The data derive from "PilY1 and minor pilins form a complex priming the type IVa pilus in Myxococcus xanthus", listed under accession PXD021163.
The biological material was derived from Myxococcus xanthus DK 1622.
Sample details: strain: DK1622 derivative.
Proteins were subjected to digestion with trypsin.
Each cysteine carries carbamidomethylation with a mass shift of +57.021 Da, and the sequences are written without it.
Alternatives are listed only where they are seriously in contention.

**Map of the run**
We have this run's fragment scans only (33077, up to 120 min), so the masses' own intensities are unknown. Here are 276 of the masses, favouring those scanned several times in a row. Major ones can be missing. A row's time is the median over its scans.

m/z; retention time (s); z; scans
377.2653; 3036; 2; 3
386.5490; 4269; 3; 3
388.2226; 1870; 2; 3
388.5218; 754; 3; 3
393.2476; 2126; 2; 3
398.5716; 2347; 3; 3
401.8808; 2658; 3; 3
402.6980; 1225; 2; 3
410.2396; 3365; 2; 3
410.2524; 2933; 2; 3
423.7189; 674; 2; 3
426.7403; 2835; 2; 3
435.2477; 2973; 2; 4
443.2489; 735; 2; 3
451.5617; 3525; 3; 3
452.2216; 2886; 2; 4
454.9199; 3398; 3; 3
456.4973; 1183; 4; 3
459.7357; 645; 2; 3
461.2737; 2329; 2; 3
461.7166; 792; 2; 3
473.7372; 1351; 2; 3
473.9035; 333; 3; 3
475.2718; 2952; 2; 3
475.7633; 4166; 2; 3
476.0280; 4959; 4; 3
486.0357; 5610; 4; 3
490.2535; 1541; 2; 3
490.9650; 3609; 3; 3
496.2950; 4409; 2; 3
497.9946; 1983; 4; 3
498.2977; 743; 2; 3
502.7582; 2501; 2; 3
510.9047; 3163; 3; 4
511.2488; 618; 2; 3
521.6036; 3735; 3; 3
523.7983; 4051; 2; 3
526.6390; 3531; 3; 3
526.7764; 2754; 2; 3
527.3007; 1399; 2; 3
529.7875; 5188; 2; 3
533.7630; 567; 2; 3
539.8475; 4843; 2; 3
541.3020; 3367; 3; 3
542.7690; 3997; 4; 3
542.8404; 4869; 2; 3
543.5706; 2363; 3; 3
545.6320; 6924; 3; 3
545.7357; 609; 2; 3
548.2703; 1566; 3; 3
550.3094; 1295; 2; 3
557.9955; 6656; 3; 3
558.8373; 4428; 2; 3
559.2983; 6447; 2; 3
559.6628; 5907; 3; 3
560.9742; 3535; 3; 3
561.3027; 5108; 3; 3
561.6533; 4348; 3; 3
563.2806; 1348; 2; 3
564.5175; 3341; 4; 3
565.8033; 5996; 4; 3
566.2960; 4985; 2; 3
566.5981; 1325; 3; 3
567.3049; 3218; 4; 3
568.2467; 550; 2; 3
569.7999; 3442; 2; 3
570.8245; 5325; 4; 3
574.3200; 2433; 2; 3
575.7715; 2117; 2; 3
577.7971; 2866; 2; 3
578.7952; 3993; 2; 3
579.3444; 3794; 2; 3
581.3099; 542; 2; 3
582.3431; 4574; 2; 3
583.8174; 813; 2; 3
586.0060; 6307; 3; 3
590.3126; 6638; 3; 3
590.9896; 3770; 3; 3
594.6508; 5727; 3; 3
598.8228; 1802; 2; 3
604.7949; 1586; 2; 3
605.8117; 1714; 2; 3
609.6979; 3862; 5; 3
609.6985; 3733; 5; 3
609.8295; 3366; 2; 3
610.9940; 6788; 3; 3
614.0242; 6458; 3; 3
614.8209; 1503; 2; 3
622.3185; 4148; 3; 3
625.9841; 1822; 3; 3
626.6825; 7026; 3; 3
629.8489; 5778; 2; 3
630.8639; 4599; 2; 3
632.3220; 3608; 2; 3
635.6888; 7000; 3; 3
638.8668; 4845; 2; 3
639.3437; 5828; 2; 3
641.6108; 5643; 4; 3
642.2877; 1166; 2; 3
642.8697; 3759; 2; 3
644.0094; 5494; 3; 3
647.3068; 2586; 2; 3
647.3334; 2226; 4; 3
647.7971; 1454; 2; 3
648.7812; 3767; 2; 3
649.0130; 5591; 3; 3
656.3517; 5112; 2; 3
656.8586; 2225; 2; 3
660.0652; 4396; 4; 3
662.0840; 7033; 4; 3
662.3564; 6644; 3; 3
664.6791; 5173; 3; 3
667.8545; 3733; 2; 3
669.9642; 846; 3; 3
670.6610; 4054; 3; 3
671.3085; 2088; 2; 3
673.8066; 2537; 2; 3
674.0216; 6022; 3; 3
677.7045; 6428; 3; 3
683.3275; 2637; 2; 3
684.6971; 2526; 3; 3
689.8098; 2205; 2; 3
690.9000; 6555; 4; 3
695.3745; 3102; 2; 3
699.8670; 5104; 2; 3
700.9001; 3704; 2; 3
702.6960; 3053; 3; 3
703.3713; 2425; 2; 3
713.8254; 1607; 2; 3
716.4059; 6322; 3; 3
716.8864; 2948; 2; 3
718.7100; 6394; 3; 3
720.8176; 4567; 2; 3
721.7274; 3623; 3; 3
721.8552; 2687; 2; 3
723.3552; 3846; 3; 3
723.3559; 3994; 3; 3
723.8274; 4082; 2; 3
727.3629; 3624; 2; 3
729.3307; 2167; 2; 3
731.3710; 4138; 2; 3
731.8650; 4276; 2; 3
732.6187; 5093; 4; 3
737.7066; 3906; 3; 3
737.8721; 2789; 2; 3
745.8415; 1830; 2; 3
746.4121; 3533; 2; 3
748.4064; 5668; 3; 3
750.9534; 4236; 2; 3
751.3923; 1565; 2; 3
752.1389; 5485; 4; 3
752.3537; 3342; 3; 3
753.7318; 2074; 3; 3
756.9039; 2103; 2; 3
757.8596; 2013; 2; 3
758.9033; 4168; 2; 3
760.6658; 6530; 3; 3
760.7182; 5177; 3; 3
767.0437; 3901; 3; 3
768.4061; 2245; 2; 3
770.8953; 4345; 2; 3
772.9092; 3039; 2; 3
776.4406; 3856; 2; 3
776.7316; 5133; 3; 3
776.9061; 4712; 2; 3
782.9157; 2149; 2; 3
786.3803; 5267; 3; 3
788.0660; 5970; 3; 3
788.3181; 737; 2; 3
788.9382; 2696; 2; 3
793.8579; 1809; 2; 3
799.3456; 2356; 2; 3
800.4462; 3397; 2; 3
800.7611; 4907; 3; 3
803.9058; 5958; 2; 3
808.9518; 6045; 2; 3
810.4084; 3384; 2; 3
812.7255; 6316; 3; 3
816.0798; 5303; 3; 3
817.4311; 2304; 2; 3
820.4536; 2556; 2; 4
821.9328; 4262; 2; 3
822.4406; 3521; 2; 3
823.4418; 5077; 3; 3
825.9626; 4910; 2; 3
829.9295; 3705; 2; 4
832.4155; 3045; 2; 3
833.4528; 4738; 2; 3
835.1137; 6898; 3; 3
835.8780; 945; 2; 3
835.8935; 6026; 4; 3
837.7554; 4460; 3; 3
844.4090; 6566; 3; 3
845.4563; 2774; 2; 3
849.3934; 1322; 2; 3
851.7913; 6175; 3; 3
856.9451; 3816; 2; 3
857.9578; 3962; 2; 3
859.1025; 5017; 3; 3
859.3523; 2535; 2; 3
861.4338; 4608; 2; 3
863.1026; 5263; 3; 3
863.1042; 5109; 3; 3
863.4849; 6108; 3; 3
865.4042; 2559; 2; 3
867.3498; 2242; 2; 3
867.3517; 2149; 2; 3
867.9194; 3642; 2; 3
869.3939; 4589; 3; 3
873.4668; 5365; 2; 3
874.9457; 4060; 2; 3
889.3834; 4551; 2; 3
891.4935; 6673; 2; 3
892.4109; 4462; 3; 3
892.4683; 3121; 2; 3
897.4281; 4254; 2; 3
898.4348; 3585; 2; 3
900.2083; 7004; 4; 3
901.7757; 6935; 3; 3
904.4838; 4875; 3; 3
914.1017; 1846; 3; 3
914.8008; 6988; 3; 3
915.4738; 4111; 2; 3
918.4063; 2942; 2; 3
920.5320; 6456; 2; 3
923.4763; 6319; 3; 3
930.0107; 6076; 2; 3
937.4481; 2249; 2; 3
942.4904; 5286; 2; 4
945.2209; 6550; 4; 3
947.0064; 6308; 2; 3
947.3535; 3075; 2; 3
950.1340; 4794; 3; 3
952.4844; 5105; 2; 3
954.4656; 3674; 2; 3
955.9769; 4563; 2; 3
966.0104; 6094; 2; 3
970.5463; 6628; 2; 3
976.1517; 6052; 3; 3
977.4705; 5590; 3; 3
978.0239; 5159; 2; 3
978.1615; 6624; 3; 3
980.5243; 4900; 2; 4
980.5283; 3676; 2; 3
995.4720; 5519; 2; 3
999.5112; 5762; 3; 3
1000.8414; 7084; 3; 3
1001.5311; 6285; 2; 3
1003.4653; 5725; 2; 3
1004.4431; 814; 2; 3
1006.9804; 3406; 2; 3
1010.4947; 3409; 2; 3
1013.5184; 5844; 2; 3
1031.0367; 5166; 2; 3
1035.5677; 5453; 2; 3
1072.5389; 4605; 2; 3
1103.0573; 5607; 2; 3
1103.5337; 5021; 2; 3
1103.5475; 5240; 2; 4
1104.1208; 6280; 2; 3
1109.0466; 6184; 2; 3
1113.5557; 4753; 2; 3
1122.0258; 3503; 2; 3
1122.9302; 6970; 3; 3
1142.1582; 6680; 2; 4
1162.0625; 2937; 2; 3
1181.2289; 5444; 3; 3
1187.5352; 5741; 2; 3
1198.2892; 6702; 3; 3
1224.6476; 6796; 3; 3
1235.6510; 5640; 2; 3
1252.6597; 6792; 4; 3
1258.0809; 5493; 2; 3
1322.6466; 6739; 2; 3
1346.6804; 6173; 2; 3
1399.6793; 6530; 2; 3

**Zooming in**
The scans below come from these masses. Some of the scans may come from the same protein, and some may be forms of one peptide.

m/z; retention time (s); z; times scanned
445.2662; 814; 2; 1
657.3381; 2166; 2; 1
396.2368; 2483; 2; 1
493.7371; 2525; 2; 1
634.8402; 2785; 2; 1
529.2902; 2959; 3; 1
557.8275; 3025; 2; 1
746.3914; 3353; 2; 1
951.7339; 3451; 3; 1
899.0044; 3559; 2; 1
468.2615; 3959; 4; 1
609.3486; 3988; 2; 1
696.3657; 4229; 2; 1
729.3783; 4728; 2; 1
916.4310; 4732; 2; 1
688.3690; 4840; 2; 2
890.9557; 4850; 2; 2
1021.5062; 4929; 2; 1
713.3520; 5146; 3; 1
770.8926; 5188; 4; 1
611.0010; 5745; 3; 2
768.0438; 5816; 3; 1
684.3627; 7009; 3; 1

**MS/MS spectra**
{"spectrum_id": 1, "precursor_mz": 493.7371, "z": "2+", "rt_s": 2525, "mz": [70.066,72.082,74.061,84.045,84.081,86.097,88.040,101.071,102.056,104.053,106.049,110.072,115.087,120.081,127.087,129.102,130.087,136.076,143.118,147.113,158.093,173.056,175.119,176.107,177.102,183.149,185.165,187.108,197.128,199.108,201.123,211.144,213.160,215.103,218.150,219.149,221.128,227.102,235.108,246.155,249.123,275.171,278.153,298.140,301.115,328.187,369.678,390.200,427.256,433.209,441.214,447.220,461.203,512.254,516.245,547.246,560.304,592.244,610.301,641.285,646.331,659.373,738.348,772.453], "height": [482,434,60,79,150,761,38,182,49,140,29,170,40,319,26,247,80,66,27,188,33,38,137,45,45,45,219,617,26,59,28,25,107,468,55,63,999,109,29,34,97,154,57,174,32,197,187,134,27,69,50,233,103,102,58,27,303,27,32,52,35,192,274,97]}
Interpreted peaks: 147.113 [y1], 278.153 [y2], 441.214 [y3], 512.254 [y4], 738.348 [y6], 369.678 [y6++], 249.123 [b2], 129.102 [y1-H2O], 130.087 [y1-NH3], 74.061 [a1], 221.128 [a2], 298.140 [int. PEA], 461.203 [int. PEAY], 592.244 [int. PEAYM], 70.066 [immonium P], 84.045 [immonium E-H2O], 84.081 [immonium K-NH3], 102.056 [immonium E], 104.053 [immonium M], 120.081 [immonium F], 136.076 [immonium Y]
Best match: TFPEAYMK - 0.99
Protein: Carbamoyl phosphate synthase large chain (carB, Q1D6Y8)
Likely also present: DVLVIGDGAK/2 at m/z 493.78, with 215.103 [b2], 218.150 [y2], 275.171 [y3], 328.187 [b3], 390.200 [y4], 427.256 [b4], 447.220 [y5], 560.304 [y6], 659.373 [y7], 772.453 [y8]

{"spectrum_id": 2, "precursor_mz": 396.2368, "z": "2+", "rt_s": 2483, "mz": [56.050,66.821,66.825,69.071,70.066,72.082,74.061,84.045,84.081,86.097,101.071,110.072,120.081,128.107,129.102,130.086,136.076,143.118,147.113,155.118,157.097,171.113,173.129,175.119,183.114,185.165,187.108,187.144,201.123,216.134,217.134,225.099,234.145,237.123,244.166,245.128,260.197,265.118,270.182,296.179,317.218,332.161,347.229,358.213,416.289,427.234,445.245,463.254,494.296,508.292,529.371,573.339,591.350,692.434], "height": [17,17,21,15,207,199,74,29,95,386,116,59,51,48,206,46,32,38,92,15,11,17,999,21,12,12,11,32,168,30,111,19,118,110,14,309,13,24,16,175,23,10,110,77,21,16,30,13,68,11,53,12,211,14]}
Interpreted peaks: 147.113 [y1], 234.145 [y2], 347.229 [y3], 494.296 [y4], 591.350 [y5], 296.179 [y5++], 201.123 [b2], 445.245 [b4], 129.102 [y1-H2O], 130.086 [y1-NH3], 216.134 [y2-H2O], 573.339 [y5-H2O], 183.114 [b2-H2O], 427.234 [b4-H2O], 74.061 [a1], 173.129 [a2], 270.182 [a3], 217.134 [int. PF-CO], 245.128 [int. PF], 358.213 [int. PFI], 70.066 [immonium P], 72.082 [immonium V], 84.081 [immonium K-NH3], 86.097 [immonium L/I], 120.081 [immonium F]
Best match: TVPFISK - 0.99
Protein: Carbamoyl phosphate synthase large chain (carB, Q1D6Y8)

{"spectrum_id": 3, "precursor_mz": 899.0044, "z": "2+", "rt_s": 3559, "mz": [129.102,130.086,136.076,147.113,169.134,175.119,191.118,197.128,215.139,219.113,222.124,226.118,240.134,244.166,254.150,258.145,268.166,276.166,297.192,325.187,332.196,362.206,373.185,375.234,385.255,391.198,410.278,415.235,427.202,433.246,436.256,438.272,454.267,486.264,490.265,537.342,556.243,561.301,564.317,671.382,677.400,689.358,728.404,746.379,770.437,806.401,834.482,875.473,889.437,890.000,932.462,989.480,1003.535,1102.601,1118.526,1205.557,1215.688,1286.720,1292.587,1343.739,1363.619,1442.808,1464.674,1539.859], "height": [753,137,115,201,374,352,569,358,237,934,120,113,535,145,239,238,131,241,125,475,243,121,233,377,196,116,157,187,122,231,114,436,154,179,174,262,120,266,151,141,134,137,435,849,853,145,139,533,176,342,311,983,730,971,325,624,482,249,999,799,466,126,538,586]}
Interpreted peaks: 175.119 [y1], 385.255 [y3], 671.382 [y6], 728.404 [y7], 875.473 [y8], 1003.535 [y9], 1102.601 [y10], 1215.688 [y11], 1286.720 [y12], 1343.739 [y13], 1442.808 [y14], 1539.859 [y15], 770.437 [y15++], 834.482 [y16++], 258.145 [b2], 454.267 [b4], 240.134 [b2-H2O], 436.256 [b4-H2O], 564.317 [b6-H2O], 677.400 [b7-H2O], 890.000 [precursor-H2O++], 254.150 [int. PVG], 325.187 [int. PVGA], 438.272 [int. PVGAI], 537.342 [int. PVGAIV]
Best match: EKPVGAIVQFGGQTPLR - 0.99
Protein: Carbamoyl phosphate synthase large chain (carB, Q1D6Y8)
Likely also present: AFITASSEGWGQADVTR/2 at m/z 898.43, with 219.113 [b2], 276.166 [y2], 332.196 [b3], 375.234 [y3], 433.246 [b4], 490.265 [y4], 561.301 [y5], 689.358 [y6], 746.379 [y7], 932.462 [y8], 989.480 [y9], 1118.526 [y10], 1205.557 [y11], 1292.587 [y12], 1363.619 [y13], 1464.674 [y14]

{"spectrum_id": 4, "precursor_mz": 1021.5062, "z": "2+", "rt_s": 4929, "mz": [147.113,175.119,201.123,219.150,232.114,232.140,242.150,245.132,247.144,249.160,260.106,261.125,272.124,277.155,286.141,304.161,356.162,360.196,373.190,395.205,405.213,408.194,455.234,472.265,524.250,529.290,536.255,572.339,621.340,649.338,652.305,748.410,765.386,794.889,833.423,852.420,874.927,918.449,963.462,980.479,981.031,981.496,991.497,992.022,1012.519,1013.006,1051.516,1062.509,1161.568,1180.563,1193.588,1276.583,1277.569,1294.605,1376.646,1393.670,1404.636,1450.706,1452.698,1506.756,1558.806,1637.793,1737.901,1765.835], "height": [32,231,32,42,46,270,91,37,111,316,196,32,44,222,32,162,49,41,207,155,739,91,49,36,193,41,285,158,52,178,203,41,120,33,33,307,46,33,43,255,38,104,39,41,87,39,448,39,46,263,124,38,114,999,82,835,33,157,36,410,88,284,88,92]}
Interpreted peaks: 175.119 [y1], 232.140 [y2], 395.205 [y3], 524.250 [y4], 652.305 [y5], 765.386 [y6], 852.420 [y7], 980.479 [y8], 1051.516 [y9], 1180.563 [y10], 1294.605 [y11], 1393.670 [y12], 1506.756 [y13], 1637.793 [y14], 1765.835 [y15], 277.155 [b2], 405.213 [b3], 536.255 [b4], 649.338 [b5], 748.410 [b6], 991.497 [b8], 963.462 [y8-NH3], 1276.583 [y11-H2O], 1277.569 [y11-NH3], 1376.646 [y12-NH3], 874.927 [y15-NH3++], 249.160 [a2], 621.340 [a5], 201.123 [int. SL], 242.150 [int. IQ], 245.132 [int. ML], 260.106 [int. QM], 373.190 [int. IQM]
Best match: YIQMLVNEAQSLQEYGR - 0.99
Protein: Carbamoyl phosphate synthase large chain (carB, Q1D6Y8)

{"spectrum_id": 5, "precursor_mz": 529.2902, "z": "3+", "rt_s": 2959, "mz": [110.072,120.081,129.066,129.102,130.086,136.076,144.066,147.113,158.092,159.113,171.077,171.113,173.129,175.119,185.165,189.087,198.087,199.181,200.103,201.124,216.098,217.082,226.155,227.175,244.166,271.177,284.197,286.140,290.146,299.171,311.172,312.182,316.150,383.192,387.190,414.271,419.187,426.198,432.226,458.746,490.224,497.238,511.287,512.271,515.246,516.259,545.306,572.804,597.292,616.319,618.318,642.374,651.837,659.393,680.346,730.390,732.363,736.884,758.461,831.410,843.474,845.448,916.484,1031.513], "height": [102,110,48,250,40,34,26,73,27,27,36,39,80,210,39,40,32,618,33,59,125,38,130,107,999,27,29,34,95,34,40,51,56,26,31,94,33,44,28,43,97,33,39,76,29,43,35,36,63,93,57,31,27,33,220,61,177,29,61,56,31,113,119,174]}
Interpreted peaks: 175.119 [y1], 290.146 [y2], 419.187 [y3], 490.224 [y4], 618.318 [y5], 732.363 [y6], 845.448 [y7], 916.484 [y8], 458.746 [y8++], 1031.513 [y9], 516.259 [y9++], 572.804 [y10++], 616.319 [y11++], 651.837 [y12++], 680.346 [y13++], 736.884 [y14++], 227.175 [b2], 284.197 [b3], 158.092 [y1-NH3], 199.181 [a2], 129.066 [int. GA], 171.113 [int. IG], 173.129 [int. SL-CO], 198.087 [int. GAS-H2O], 201.124 [int. SL], 216.098 [int. GAS], 299.171 [int. AIN], 316.150 [int. SLD], 387.190 [int. ASLD]
Best match: LIGASLDAINKAEDR - 0.99
Protein: Carbamoyl phosphate synthase large chain (carB, Q1D6Y8)

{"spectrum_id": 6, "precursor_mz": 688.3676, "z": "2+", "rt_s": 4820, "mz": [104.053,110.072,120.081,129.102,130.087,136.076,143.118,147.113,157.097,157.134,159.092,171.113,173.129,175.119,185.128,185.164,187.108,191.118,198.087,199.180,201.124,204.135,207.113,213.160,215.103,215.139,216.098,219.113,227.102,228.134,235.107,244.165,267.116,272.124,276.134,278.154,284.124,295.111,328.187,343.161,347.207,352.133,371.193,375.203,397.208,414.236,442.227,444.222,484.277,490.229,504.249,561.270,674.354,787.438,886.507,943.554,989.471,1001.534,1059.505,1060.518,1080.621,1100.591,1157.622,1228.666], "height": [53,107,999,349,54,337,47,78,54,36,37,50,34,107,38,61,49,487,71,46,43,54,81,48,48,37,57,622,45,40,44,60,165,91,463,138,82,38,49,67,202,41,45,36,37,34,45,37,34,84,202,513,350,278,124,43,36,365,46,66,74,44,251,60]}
Interpreted peaks: 147.113 [y1], 278.154 [y2], 504.249 [y4], 561.270 [y5], 674.354 [y6], 787.438 [y7], 886.507 [y8], 1001.534 [y9], 1157.622 [y11], 1228.666 [y12], 219.113 [b2], 276.134 [b3], 375.203 [b4], 490.229 [b5], 129.102 [y1-H2O], 130.087 [y1-NH3], 191.118 [a2], 347.207 [a4], 143.118 [int. LG-CO], 157.097 [int. GV], 171.113 [int. LG], 185.164 [int. VI-CO], 187.108 [int. VD-CO], 213.160 [int. VI], 215.103 [int. VD], 227.102 [int. PE], 228.134 [int. AGV], 272.124 [int. GVD], 284.124 [int. GPE], 328.187 [int. DVI], 343.161 [int. AGVD], 371.193 [int. GVDV], 397.208 [int. LGPE], 104.053 [immonium M], 120.081 [immonium F]
Best match: FAGVDVILGPEMK - 0.99
Protein: Carbamoyl phosphate synthase large chain (carB, Q1D6Y8)

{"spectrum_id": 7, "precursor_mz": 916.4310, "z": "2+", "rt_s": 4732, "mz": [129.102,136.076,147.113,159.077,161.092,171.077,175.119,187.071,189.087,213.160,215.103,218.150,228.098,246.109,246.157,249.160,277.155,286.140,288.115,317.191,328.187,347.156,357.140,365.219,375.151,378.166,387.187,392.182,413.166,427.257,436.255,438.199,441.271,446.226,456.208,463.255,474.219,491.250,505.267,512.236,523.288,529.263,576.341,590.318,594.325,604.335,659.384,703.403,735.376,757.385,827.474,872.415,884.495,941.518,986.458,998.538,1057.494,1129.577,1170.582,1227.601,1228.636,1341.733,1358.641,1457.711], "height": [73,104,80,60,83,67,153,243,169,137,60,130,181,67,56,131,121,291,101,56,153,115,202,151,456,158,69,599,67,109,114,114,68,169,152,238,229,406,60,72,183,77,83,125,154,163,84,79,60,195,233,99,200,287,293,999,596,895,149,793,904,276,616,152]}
Interpreted peaks: 147.113 [y1], 218.150 [y2], 365.219 [y3], 436.255 [y4], 523.288 [y5], 594.325 [y6], 757.385 [y7], 872.415 [y8], 986.458 [y9], 1057.494 [y10], 1170.582 [y11], 1227.601 [y12], 1358.641 [y13], 1457.711 [y14], 189.087 [b2], 246.109 [b3], 375.151 [b4], 474.219 [b5], 129.102 [y1-H2O], 171.077 [b2-H2O], 228.098 [b3-H2O], 357.140 [b4-H2O], 456.208 [b5-H2O], 161.092 [a2], 347.156 [a4], 446.226 [a5], 286.140 [int. GEV], 387.187 [int. TGEV], 136.076 [immonium Y]
Best match: STGEVMGLANDYASAFAK - 0.99
Protein: Carbamoyl phosphate synthase large chain (carB, Q1D6Y8)
Likely also present: LYDVIVMGGGPAGATLAAR/2 at m/z 916.49, with 175.119 [y1], 246.157 [y2], 277.155 [b2], 317.191 [y3], 392.182 [b3], 491.250 [b4], 604.335 [b5], 659.384 [y7], 703.403 [b6], 827.474 [y9], 884.495 [y10], 941.518 [y11], 998.538 [y12], 1129.577 [y13], 1341.733 [y15]

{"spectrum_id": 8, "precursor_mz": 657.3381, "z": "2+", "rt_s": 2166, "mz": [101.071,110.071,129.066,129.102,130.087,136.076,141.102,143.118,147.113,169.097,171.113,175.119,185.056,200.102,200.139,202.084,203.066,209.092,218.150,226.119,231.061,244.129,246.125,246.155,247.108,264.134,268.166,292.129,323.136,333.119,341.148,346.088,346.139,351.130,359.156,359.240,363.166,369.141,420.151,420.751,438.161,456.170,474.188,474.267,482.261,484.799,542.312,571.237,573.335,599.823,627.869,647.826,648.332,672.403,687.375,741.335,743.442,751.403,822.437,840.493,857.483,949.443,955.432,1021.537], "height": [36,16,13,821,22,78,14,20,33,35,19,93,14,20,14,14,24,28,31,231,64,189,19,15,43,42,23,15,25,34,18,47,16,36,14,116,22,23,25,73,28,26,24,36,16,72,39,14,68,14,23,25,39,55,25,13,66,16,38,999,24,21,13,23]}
Interpreted peaks: 175.119 [y1], 246.155 [y2], 359.240 [y3], 474.267 [y4], 573.335 [y5], 672.403 [y6], 743.442 [y7], 840.493 [y8], 420.751 [y8++], 484.799 [y9++], 542.312 [y10++], 599.823 [y11++], 231.061 [b2], 346.088 [b3], 474.188 [b4], 571.237 [b5], 741.335 [b7], 955.432 [b9], 456.170 [b4-H2O], 203.066 [a2], 648.332 [precursor-H2O++], 141.102 [int. PA-CO], 143.118 [int. AV-CO], 169.097 [int. PA], 171.113 [int. AV], 244.129 [int. DK], 268.166 [int. PAV], 359.156 [int. DDK], 482.261 [int. PAVVD]
Best match: DDDKPAVVDLAR - 0.99
Protein: Carbamoyl phosphate synthase large chain (carB, Q1D6Y8)

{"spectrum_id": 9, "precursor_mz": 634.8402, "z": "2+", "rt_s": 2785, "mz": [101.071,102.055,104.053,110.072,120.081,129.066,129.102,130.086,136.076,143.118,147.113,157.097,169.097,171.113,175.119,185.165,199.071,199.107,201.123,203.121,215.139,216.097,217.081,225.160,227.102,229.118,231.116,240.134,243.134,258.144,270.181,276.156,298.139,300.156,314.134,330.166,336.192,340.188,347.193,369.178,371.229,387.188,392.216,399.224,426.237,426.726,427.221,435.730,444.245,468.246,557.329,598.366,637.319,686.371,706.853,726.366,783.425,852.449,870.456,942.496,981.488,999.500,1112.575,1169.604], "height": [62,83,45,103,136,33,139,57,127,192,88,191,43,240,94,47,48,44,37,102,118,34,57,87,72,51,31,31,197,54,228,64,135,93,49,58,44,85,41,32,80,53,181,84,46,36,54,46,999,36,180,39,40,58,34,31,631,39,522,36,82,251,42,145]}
Interpreted peaks: 147.113 [y1], 276.156 [y2], 347.193 [y3], 444.245 [y4], 557.329 [y5], 686.371 [y6], 783.425 [y7], 392.216 [y7++], 870.456 [y8], 435.730 [y8++], 999.500 [y9], 1112.575 [y10], 1169.604 [y11], 157.097 [b2], 270.181 [b3], 399.224 [b4], 130.086 [y1-NH3], 258.144 [y2-H2O], 330.166 [y3-NH3], 426.237 [y4-H2O], 427.221 [y4-NH3], 852.449 [y8-H2O], 426.726 [y8-H2O++], 981.488 [y9-H2O], 468.246 [b5-H2O], 129.102 [a2], 371.229 [a4], 143.118 [int. GL-CO], 169.097 [int. PA], 171.113 [int. GL], 199.071 [int. ES-H2O], 199.107 [int. PE-CO], 215.139 [int. LE-CO], 217.081 [int. ES], 227.102 [int. PE], 243.134 [int. LE], 298.139 [int. PAE], 300.156 [int. GLE], 314.134 [int. ESP], 340.188 [int. PEL], 387.188 [int. GLES], 637.319 [int. PELPAE], 102.055 [immonium E]
Best match: VGLESPELPAEK - 0.99
Protein: Carbamoyl phosphate synthase large chain (carB, Q1D6Y8)

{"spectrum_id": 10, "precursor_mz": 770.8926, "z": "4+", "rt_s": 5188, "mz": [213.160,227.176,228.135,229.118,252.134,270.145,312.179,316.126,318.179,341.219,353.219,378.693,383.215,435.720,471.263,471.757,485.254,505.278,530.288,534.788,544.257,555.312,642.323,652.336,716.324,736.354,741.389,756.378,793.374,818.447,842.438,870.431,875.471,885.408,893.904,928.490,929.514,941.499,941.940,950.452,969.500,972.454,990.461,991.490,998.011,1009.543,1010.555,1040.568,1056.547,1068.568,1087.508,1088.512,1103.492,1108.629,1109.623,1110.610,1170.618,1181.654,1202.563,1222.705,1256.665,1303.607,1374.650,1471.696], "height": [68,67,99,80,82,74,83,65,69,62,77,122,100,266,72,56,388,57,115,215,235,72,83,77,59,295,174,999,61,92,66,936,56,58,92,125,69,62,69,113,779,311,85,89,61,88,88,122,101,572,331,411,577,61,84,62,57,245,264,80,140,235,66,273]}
Interpreted peaks: 312.179 [y2], 383.215 [y3], 530.288 [y4], 756.378 [y6], 378.693 [y6++], 972.454 [y8], 1103.492 [y9], 1202.563 [y10], 1303.607 [y11], 1374.650 [y12], 1471.696 [y13], 736.354 [y13++], 793.374 [y14++], 950.452 [y17++], 642.323 [b6], 741.389 [b7], 870.431 [b8], 435.720 [b8++], 969.500 [b9], 485.254 [b9++], 1068.568 [b10], 534.788 [b10++], 1181.654 [b11], 885.408 [y16-NH3++], 941.940 [y17-NH3++], 842.438 [a8], 941.499 [a9], 1040.568 [a10], 213.160 [int. VL], 227.176 [int. LL], 228.135 [int. LN], 229.118 [int. VE], 252.134 [int. PAT-H2O], 270.145 [int. PAT], 316.126 [int. NSN], 341.219 [int. LLN]
Best match: ALRDEGVEVVLLNSNPATVMTDPEFAHR - 0.99
Protein: Carbamoyl phosphate synthase large chain (carB, Q1D6Y8)

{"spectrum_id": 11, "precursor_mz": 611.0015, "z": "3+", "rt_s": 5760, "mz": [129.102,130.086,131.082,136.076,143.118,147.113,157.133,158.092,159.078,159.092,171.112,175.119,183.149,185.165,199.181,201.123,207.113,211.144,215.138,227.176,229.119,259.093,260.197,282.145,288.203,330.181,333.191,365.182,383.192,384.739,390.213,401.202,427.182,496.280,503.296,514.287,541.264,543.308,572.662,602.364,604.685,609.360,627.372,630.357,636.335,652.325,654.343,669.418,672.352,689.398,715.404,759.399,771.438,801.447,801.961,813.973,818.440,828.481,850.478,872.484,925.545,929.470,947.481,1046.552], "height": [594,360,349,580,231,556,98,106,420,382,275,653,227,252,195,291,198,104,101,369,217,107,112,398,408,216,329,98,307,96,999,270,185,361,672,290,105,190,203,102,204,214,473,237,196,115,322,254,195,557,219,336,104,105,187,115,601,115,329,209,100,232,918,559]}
Interpreted peaks: 147.113 [y1], 333.191 [y2], 390.213 [y3], 503.296 [y4], 602.364 [y5], 689.398 [y6], 818.440 [y7], 947.481 [y8], 1046.552 [y9], 159.078 [b2], 672.352 [b7], 129.102 [y1-H2O], 130.086 [y1-NH3], 929.470 [y8-H2O], 541.264 [b6-H2O], 654.343 [b7-H2O], 131.082 [a2], 143.118 [int. LG-CO], 171.112 [int. LG], 199.181 [int. IL-CO], 201.123 [int. VE-CO], 215.138 [int. TI], 227.176 [int. IL], 229.119 [int. VE], 259.093 [int. EE], 401.202 [int. PTTT], 514.287 [int. PTTTI], 627.372 [int. PTTTIL], 159.092 [immonium W]
Best match: ASPTTTILVEESVLGWK - 0.99
Protein: Carbamoyl phosphate synthase large chain (carB, Q1D6Y8)

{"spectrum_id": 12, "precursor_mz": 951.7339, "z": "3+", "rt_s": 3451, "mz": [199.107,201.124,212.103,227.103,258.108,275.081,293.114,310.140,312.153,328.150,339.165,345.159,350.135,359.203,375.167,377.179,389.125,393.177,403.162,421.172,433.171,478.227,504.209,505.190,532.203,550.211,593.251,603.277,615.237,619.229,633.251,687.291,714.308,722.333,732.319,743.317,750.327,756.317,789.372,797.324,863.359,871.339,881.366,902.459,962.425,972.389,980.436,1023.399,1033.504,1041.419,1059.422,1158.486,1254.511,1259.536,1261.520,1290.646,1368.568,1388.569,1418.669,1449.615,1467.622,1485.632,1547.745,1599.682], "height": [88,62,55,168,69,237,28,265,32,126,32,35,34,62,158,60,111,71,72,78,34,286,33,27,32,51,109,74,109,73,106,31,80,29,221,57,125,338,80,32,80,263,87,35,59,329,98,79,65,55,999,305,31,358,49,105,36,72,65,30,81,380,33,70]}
Interpreted peaks: 377.179 [y3], 478.227 [y4], 593.251 [y5], 756.317 [y6], 871.339 [y7], 972.389 [y8], 1059.422 [y9], 1158.486 [y10], 1259.536 [y11], 1388.569 [y12], 1485.632 [y13], 743.317 [y13++], 1599.682 [y14], 258.108 [b3], 421.172 [b4], 550.211 [b5], 750.327 [b7], 881.366 [b8], 980.436 [b9], 1254.511 [b11], 1368.568 [b12], 1041.419 [y9-H2O], 1467.622 [y13-H2O], 403.162 [b4-H2O], 532.203 [b5-H2O], 633.251 [b6-H2O], 732.319 [b7-H2O], 863.359 [b8-H2O], 962.425 [b9-H2O], 393.177 [a4], 722.333 [a7], 199.107 [int. PE-CO], 201.124 [int. TV], 212.103 [int. NP], 227.103 [int. PE], 275.081 [int. NC], 293.114 [int. YE], 310.140 [int. PET-H2O], 328.150 [int. PET], 345.159 [int. MVN], 350.135 [int. GYE], 389.125 [int. NCN], 505.190 [int. MVNC]
Best match: EAGYETVMVNCNPETVSTDYDTSDR - 0.99
Protein: Carbamoyl phosphate synthase large chain (carB, Q1D6Y8)

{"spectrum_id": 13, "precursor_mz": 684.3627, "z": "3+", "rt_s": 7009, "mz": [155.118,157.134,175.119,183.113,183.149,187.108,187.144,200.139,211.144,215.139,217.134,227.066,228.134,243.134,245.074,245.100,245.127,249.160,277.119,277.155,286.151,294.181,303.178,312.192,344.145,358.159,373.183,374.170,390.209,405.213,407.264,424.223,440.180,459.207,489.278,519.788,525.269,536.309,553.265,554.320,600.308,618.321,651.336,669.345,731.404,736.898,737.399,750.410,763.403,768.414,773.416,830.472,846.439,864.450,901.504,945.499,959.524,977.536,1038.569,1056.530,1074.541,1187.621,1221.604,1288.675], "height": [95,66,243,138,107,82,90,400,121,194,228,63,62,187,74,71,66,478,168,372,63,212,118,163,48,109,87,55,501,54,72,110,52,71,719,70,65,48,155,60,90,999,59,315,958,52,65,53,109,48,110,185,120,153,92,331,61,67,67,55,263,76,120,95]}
Interpreted peaks: 175.119 [y1], 303.178 [y2], 390.209 [y3], 489.278 [y4], 618.321 [y5], 731.404 [y6], 830.472 [y7], 945.499 [y8], 1074.541 [y9], 1187.621 [y10], 1288.675 [y11], 277.155 [b2], 424.223 [b3], 553.265 [b4], 763.403 [b6], 864.450 [b7], 977.536 [b8], 1221.604 [b10], 286.151 [y2-NH3], 373.183 [y3-NH3], 600.308 [y5-H2O], 1056.530 [y9-H2O], 846.439 [b7-H2O], 959.524 [b8-H2O], 249.160 [a2], 525.269 [a4], 183.149 [int. PL-CO], 187.108 [int. VS], 187.144 [int. LT-CO], 211.144 [int. PL], 215.139 [int. LT], 243.134 [int. IE], 277.119 [int. FE], 294.181 [int. PLT-H2O], 312.192 [int. PLT], 344.145 [int. EDV], 358.159 [int. IED], 374.170 [int. FEP], 440.180 [int. YFE], 459.207 [int. TIED], 554.320 [int. PLTIE], 669.345 [int. PLTIED]
Best match: LYFEPLTIEDVLEVSQR - 0.99
Protein: Carbamoyl phosphate synthase large chain (carB, Q1D6Y8)

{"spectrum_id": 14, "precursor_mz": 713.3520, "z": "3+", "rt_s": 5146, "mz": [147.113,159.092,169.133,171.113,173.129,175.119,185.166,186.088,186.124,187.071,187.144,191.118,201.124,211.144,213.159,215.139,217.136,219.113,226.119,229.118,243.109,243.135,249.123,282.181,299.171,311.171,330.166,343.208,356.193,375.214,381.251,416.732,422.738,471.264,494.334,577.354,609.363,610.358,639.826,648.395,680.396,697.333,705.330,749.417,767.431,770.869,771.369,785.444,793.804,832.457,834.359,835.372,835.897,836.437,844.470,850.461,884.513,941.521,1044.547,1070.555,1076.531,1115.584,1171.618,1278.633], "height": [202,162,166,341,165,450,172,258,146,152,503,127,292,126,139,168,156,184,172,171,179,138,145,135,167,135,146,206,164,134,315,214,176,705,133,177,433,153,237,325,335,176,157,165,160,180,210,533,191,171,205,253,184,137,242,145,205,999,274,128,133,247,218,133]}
Interpreted peaks: 175.119 [y1], 577.354 [y5], 648.395 [y6], 785.444 [y7], 884.513 [y8], 1044.547 [y9], 1115.584 [y10], 1278.633 [y11], 639.826 [y11++], 697.333 [y12++], 770.869 [y13++], 171.113 [b2], 299.171 [b3], 356.193 [b4], 243.109 [int. GQG], 771.369 [y13++ isotope]
Best match: IGQGIEFDYACVHAAFALR - 0.99
Protein: Carbamoyl phosphate synthase large chain (carB, Q1D6Y8)

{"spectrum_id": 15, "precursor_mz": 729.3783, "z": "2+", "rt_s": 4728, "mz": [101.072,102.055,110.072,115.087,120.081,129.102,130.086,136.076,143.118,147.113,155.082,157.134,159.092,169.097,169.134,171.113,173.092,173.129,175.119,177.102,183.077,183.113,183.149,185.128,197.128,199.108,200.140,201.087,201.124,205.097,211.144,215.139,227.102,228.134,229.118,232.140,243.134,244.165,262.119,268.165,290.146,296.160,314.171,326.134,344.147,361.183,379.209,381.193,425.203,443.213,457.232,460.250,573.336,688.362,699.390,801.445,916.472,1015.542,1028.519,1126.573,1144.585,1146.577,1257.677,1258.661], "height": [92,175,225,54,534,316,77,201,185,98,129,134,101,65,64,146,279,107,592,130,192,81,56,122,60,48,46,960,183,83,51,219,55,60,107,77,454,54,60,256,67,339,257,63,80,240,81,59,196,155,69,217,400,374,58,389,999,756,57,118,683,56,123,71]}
Interpreted peaks: 175.119 [y1], 290.146 [y2], 361.183 [y3], 460.250 [y4], 573.336 [y5], 688.362 [y6], 801.445 [y7], 916.472 [y8], 1015.542 [y9], 1144.585 [y10], 1257.677 [y11], 201.087 [b2], 314.171 [b3], 443.213 [b4], 1126.573 [y10-H2O], 183.077 [b2-H2O], 296.160 [b3-H2O], 425.203 [b4-H2O], 102.055 [a1], 173.092 [a2], 143.118 [int. VA-CO], 157.134 [int. AI-CO], 171.113 [int. VA], 185.128 [int. AI], 201.124 [int. EV-CO], 215.139 [int. IE-CO], 229.118 [int. EV], 243.134 [int. IE], 326.134 [int. EVD-H2O], 344.147 [int. EVD], 457.232 [int. IEVD]
Best match: EAIEVDLDLVADR - 0.99
Protein: Carbamoyl phosphate synthase large chain (carB, Q1D6Y8)

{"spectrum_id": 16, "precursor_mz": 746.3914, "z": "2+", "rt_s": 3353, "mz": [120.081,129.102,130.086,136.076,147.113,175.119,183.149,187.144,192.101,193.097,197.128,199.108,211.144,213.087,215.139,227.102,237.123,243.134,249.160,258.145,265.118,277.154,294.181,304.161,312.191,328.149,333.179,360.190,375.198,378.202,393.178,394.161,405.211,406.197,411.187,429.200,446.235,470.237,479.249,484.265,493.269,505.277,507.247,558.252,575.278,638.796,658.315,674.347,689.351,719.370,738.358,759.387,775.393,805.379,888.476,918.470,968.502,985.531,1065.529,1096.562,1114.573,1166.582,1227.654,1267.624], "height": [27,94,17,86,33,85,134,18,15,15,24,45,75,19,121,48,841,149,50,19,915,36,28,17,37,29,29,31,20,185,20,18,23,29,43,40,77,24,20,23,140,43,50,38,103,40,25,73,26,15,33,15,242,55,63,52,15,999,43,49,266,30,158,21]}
Interpreted peaks: 175.119 [y1], 304.161 [y2], 375.198 [y3], 446.235 [y4], 575.278 [y5], 674.347 [y6], 775.393 [y7], 888.476 [y8], 985.531 [y9], 493.269 [y9++], 1114.573 [y10], 1227.654 [y11], 265.118 [b2], 378.202 [b3], 507.247 [b4], 558.252 [y5-NH3], 968.502 [y9-NH3], 484.265 [y9-H2O++], 1096.562 [y10-H2O], 360.190 [b3-H2O], 237.123 [a2], 479.249 [a4], 183.149 [int. PI-CO], 187.144 [int. IT-CO], 197.128 [int. IT-H2O], 199.108 [int. EP-CO], 211.144 [int. PI], 215.139 [int. IT], 227.102 [int. EP], 243.134 [int. IE], 249.160 [int. YI-CO], 277.154 [int. YI], 294.181 [int. PIT-H2O], 312.191 [int. PIT], 406.197 [int. YIE], 136.076 [immonium Y]
Best match: TYIEPITVEAAER - 0.99
Protein: Carbamoyl phosphate synthase large chain (carB, Q1D6Y8)

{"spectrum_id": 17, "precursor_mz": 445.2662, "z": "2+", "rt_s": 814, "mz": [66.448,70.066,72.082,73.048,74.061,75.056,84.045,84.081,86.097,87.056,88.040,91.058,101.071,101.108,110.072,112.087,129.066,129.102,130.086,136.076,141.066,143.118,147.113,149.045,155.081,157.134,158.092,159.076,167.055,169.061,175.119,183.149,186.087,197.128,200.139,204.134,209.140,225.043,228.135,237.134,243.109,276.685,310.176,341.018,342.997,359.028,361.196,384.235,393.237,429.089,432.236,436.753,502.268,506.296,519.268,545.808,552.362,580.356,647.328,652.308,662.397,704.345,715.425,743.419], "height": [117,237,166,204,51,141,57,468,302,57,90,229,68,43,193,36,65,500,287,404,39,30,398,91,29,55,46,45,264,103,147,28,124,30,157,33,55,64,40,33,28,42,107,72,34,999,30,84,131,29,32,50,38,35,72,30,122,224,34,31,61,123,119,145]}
Interpreted peaks: 147.113 [y1], 310.176 [y2], 506.296 [y4], 662.397 [y5], 228.135 [b2], 384.235 [b3], 580.356 [b5], 743.419 [b6], 129.102 [y1-H2O], 130.086 [y1-NH3], 87.056 [a1], 200.139 [a2], 552.362 [a5], 715.425 [a6], 436.753 [precursor-NH3++], 70.066 [immonium P], 72.082 [immonium V], 84.081 [immonium K-NH3], 86.097 [immonium L/I], 101.108 [immonium K], 112.087 [immonium R-NH3], 136.076 [immonium Y]
Best match: NIRPVYK - 0.95
Protein: Carbamoyl phosphate synthase large chain (carB, Q1D6Y8)

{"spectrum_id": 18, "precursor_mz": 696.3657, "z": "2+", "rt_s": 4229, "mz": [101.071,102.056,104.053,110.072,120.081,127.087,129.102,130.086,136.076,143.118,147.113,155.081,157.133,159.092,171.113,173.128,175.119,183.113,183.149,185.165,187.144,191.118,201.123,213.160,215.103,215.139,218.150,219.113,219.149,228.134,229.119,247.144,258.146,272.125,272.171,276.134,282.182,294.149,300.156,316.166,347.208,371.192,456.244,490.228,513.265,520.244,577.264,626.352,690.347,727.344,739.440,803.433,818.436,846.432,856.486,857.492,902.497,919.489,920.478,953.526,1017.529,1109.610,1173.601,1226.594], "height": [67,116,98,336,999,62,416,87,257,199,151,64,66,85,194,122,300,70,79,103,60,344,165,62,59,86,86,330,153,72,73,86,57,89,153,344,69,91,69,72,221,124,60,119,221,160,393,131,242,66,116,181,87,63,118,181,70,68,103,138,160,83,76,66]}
Against scan 6, the neutral mass is about 16.00 Da heavier. Recurring here: scan 6's b2, b3, b5 and y1. Moved by the same mass: scan 6's y2 to 294.149, y4 to 520.244, y5 to 577.264, y6 to 690.347, y7 to 803.433.
Interpreted peaks: 147.113 [y1], 294.149 [y2], 520.244 [y4], 577.264 [y5], 690.347 [y6], 803.433 [y7], 902.497 [y8], 1017.529 [y9], 219.113 [b2], 276.134 [b3], 490.228 [b5], 129.102 [y1-H2O], 130.086 [y1-NH3], 456.244 [y4-CH4SO], 513.265 [y5-CH4SO], 626.352 [y6-CH4SO], 739.440 [y7-CH4SO], 953.526 [y9-CH4SO], 191.118 [a2], 228.134 [int. AGV], 272.125 [int. GVD], 371.192 [int. GVDV], 102.056 [immonium E], 104.053 [immonium M], 120.081 [immonium F]
Best match: FAGVDVILGPEM(ox)K - 0.99
Protein: Carbamoyl phosphate synthase large chain (carB, Q1D6Y8)

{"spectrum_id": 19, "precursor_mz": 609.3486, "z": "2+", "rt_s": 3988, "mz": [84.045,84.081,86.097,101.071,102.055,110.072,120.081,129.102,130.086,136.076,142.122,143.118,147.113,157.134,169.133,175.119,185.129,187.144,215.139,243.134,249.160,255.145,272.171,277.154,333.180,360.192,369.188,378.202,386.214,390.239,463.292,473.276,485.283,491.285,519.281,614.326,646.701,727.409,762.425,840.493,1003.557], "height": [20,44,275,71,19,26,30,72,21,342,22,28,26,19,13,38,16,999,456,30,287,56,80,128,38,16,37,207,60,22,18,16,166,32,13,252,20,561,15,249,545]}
Interpreted peaks: 175.119 [y1], 272.171 [y2], 386.214 [y3], 485.283 [y4], 614.326 [y5], 727.409 [y6], 840.493 [y7], 1003.557 [y8], 215.139 [b2], 378.202 [b3], 491.285 [b4], 255.145 [y2-NH3], 369.188 [y3-NH3], 360.192 [b3-H2O], 473.276 [b4-H2O], 187.144 [a2], 463.292 [a4], 243.134 [int. LE], 249.160 [int. IY-CO], 277.154 [int. IY], 390.239 [int. IYI], 519.281 [int. YILE], 84.045 [immonium E-H2O], 86.097 [immonium L/I], 102.055 [immonium E], 136.076 [immonium Y]
Best match: TIYILEVNPR - 0.99
Protein: Carbamoyl phosphate synthase large chain (carB, Q1D6Y8)

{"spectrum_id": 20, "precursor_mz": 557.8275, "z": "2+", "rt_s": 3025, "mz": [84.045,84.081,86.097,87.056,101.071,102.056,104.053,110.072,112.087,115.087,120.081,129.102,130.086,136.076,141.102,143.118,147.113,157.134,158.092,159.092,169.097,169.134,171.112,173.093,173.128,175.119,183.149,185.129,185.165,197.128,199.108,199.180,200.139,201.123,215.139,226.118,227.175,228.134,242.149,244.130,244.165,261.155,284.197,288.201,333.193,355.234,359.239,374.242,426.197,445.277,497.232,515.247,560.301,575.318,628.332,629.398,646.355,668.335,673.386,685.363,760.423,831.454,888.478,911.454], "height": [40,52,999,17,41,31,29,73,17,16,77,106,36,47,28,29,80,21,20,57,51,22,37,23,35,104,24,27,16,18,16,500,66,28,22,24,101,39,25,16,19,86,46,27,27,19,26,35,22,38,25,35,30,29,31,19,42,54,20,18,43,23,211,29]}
Against scan 5, the neutral mass is about 471.21 Da lighter. Shared peaks include that scan's b2 and b3. Moved by the same mass: scan 5's y5 to 147.113 (y1 here), y6 to 261.155 (y2 here), y7 to 374.242 (y3 here), y8 to 445.277 (y4 here), y9 to 560.301 (y5 here).
Interpreted peaks: 147.113 [y1], 261.155 [y2], 374.242 [y3], 445.277 [y4], 560.301 [y5], 673.386 [y6], 760.423 [y7], 831.454 [y8], 888.478 [y9], 227.175 [b2], 284.197 [b3], 355.234 [b4], 129.102 [y1-H2O], 130.086 [y1-NH3], 244.130 [y2-NH3], 199.180 [a2], 143.118 [int. IG-CO], 157.134 [int. AI-CO], 171.112 [int. IG], 173.128 [int. SL-CO], 185.129 [int. AI], 200.139 [int. IN-CO], 201.123 [int. SL], 228.134 [int. IN], 242.149 [int. IGA], 84.081 [immonium K-NH3], 86.097 [immonium L/I], 87.056 [immonium N]
Best match: LIGASLDAINK - 0.99
Protein: Carbamoyl phosphate synthase large chain (carB, Q1D6Y8)

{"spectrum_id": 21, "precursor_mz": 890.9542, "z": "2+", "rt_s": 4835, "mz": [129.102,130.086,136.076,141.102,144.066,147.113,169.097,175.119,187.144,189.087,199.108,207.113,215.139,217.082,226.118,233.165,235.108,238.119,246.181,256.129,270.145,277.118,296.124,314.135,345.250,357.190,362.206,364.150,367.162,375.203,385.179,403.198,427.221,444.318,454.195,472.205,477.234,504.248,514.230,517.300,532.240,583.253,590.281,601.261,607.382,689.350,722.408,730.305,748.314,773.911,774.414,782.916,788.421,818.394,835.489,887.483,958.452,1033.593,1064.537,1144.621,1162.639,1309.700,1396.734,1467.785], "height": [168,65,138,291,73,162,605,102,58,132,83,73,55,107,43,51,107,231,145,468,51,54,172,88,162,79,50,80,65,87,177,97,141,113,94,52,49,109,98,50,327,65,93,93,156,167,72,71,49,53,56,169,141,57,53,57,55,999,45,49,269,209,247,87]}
Interpreted peaks: 147.113 [y1], 246.181 [y2], 345.250 [y3], 444.318 [y4], 607.382 [y5], 722.408 [y6], 835.489 [y7], 1033.593 [y9], 517.300 [y9++], 1162.639 [y10], 1309.700 [y11], 1396.734 [y12], 1467.785 [y13], 782.916 [y14++], 217.082 [b2], 314.135 [b3], 472.205 [b5], 748.314 [b7], 129.102 [y1-H2O], 130.086 [y1-NH3], 1144.621 [y10-H2O], 773.911 [y14-H2O++], 296.124 [b3-H2O], 367.162 [b4-H2O], 454.195 [b5-H2O], 601.261 [b6-H2O], 730.305 [b7-H2O], 189.087 [a2], 141.102 [int. PA-CO], 169.097 [int. PA], 187.144 [int. TL-CO], 199.108 [int. TP], 207.113 [int. SF-CO], 215.139 [int. TL], 235.108 [int. SF], 238.119 [int. PAS-H2O], 256.129 [int. PAS], 270.145 [int. TPA], 277.118 [int. FE], 362.206 [int. YVV], 364.150 [int. SFE], 403.198 [int. PASF], 427.221 [int. PTLD], 477.234 [int. DYVV], 532.240 [int. PASFE], 590.281 [int. PTLDY], 689.350 [int. PTLDYV], 136.076 [immonium Y], 774.414 [y14-H2O++ isotope]
Best match: DTPASFEPTLDYVVVK - 0.99
Protein: Carbamoyl phosphate synthase large chain (carB, Q1D6Y8)

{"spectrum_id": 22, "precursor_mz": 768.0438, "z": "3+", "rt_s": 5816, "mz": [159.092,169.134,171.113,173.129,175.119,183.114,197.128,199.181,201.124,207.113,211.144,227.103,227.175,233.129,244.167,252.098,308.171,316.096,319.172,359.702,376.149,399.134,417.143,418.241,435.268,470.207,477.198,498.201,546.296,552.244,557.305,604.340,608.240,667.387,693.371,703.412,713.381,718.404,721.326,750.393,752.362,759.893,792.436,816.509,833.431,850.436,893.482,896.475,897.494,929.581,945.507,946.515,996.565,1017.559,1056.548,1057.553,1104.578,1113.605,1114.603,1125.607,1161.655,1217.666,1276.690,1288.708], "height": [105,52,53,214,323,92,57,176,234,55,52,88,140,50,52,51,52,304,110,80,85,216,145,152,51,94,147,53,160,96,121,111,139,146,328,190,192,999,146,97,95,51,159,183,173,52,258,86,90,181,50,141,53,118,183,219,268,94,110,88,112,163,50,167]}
Interpreted peaks: 175.119 [y1], 435.268 [y3], 718.404 [y5], 359.702 [y5++], 833.431 [y6], 946.515 [y7], 1017.559 [y8], 1104.578 [y9], 1217.666 [y10], 1288.708 [y11], 713.381 [y12++], 418.241 [y3-NH3], 316.096 [b3-H2O], 417.143 [b4-H2O], 308.171 [int. VHA], 477.198 [int. M(ox)TVE], 159.092 [immonium W]
Best match: EGM(ox)TVEDVHALSAIDPWFLR - 0.99
Protein: Carbamoyl phosphate synthase large chain (carB, Q1D6Y8)

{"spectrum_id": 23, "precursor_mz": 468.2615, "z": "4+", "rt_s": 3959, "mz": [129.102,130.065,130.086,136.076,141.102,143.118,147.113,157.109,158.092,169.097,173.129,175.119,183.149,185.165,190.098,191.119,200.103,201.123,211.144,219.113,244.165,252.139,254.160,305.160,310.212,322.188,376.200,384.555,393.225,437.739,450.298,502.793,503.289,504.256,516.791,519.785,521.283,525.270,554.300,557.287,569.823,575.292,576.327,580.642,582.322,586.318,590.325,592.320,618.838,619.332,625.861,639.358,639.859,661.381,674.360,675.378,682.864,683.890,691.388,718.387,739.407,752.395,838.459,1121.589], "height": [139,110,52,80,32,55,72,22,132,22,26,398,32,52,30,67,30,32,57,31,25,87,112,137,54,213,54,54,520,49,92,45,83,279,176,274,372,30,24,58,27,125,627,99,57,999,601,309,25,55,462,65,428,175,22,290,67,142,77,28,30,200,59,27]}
Interpreted peaks: 175.119 [y1], 322.188 [y2], 393.225 [y3], 521.283 [y4], 592.320 [y5], 691.388 [y6], 838.459 [y7], 1121.589 [y9], 752.395 [y12++], 586.318 [y14+++], 211.144 [b2], 516.791 [b8++], 590.325 [b9++], 639.859 [b10++], 675.378 [b11++], 739.407 [b12++], 157.109 [y1-H2O], 158.092 [y1-NH3], 305.160 [y2-NH3], 376.200 [y3-NH3], 504.256 [y4-NH3], 575.292 [y5-NH3], 674.360 [y6-NH3], 183.149 [a2], 191.119 [int. AF-CO], 200.103 [int. AQ], 219.113 [int. AF], 254.160 [int. PR]
Best match: IPRPERPWFVAQAFR - 0.99
Protein: Carbamoyl phosphate synthase large chain (carB, Q1D6Y8)

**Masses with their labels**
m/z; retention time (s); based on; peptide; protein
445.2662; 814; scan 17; NIRPVYK; carB
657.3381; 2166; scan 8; DDDKPAVVDLAR; carB
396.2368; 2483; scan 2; TVPFISK; carB
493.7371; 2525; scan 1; TFPEAYMK; carB
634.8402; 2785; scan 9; VGLESPELPAEK; carB
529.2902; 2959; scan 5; LIGASLDAINKAEDR; carB
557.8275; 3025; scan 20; LIGASLDAINK; carB
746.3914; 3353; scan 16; TYIEPITVEAAER; carB
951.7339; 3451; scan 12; EAGYETVMVNCNPETVSTDYDTSDR; carB
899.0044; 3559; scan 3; EKPVGAIVQFGGQTPLR; carB
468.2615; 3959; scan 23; IPRPERPWFVAQAFR; carB
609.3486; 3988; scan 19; TIYILEVNPR; carB
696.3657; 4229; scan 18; FAGVDVILGPEM(ox)K; carB
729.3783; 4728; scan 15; EAIEVDLDLVADR; carB
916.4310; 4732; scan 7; STGEVMGLANDYASAFAK; carB
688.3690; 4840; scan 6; FAGVDVILGPEMK; carB
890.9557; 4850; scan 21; DTPASFEPTLDYVVVK; carB
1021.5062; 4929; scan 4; YIQMLVNEAQSLQEYGR; carB
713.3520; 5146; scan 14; IGQGIEFDYACVHAAFALR; carB
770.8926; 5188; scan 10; ALRDEGVEVVLLNSNPATVMTDPEFAHR; carB
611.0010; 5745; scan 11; ASPTTTILVEESVLGWK; carB
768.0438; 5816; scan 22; EGM(ox)TVEDVHALSAIDPWFLR; carB
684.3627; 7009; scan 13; LYFEPLTIEDVLEVSQR; carB

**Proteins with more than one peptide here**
- Scans 1, 2, 3, 4, 5, 6, 7, 8, 9, 10, 11, 12, 13, 14, 15, 16, 17, 18, 19, 20, 21, 22 and 23: 22 peptides of Carbamoyl phosphate synthase large chain (carB, Q1D6Y8). These scans cover residues 36-76, 115-129, 198-214, 342-357, 389-396, 406-417, 430-481, 522-528, 572-649, 758-770, 837-846, 850-856, 901-931 and 952-963 of its 1083 residues.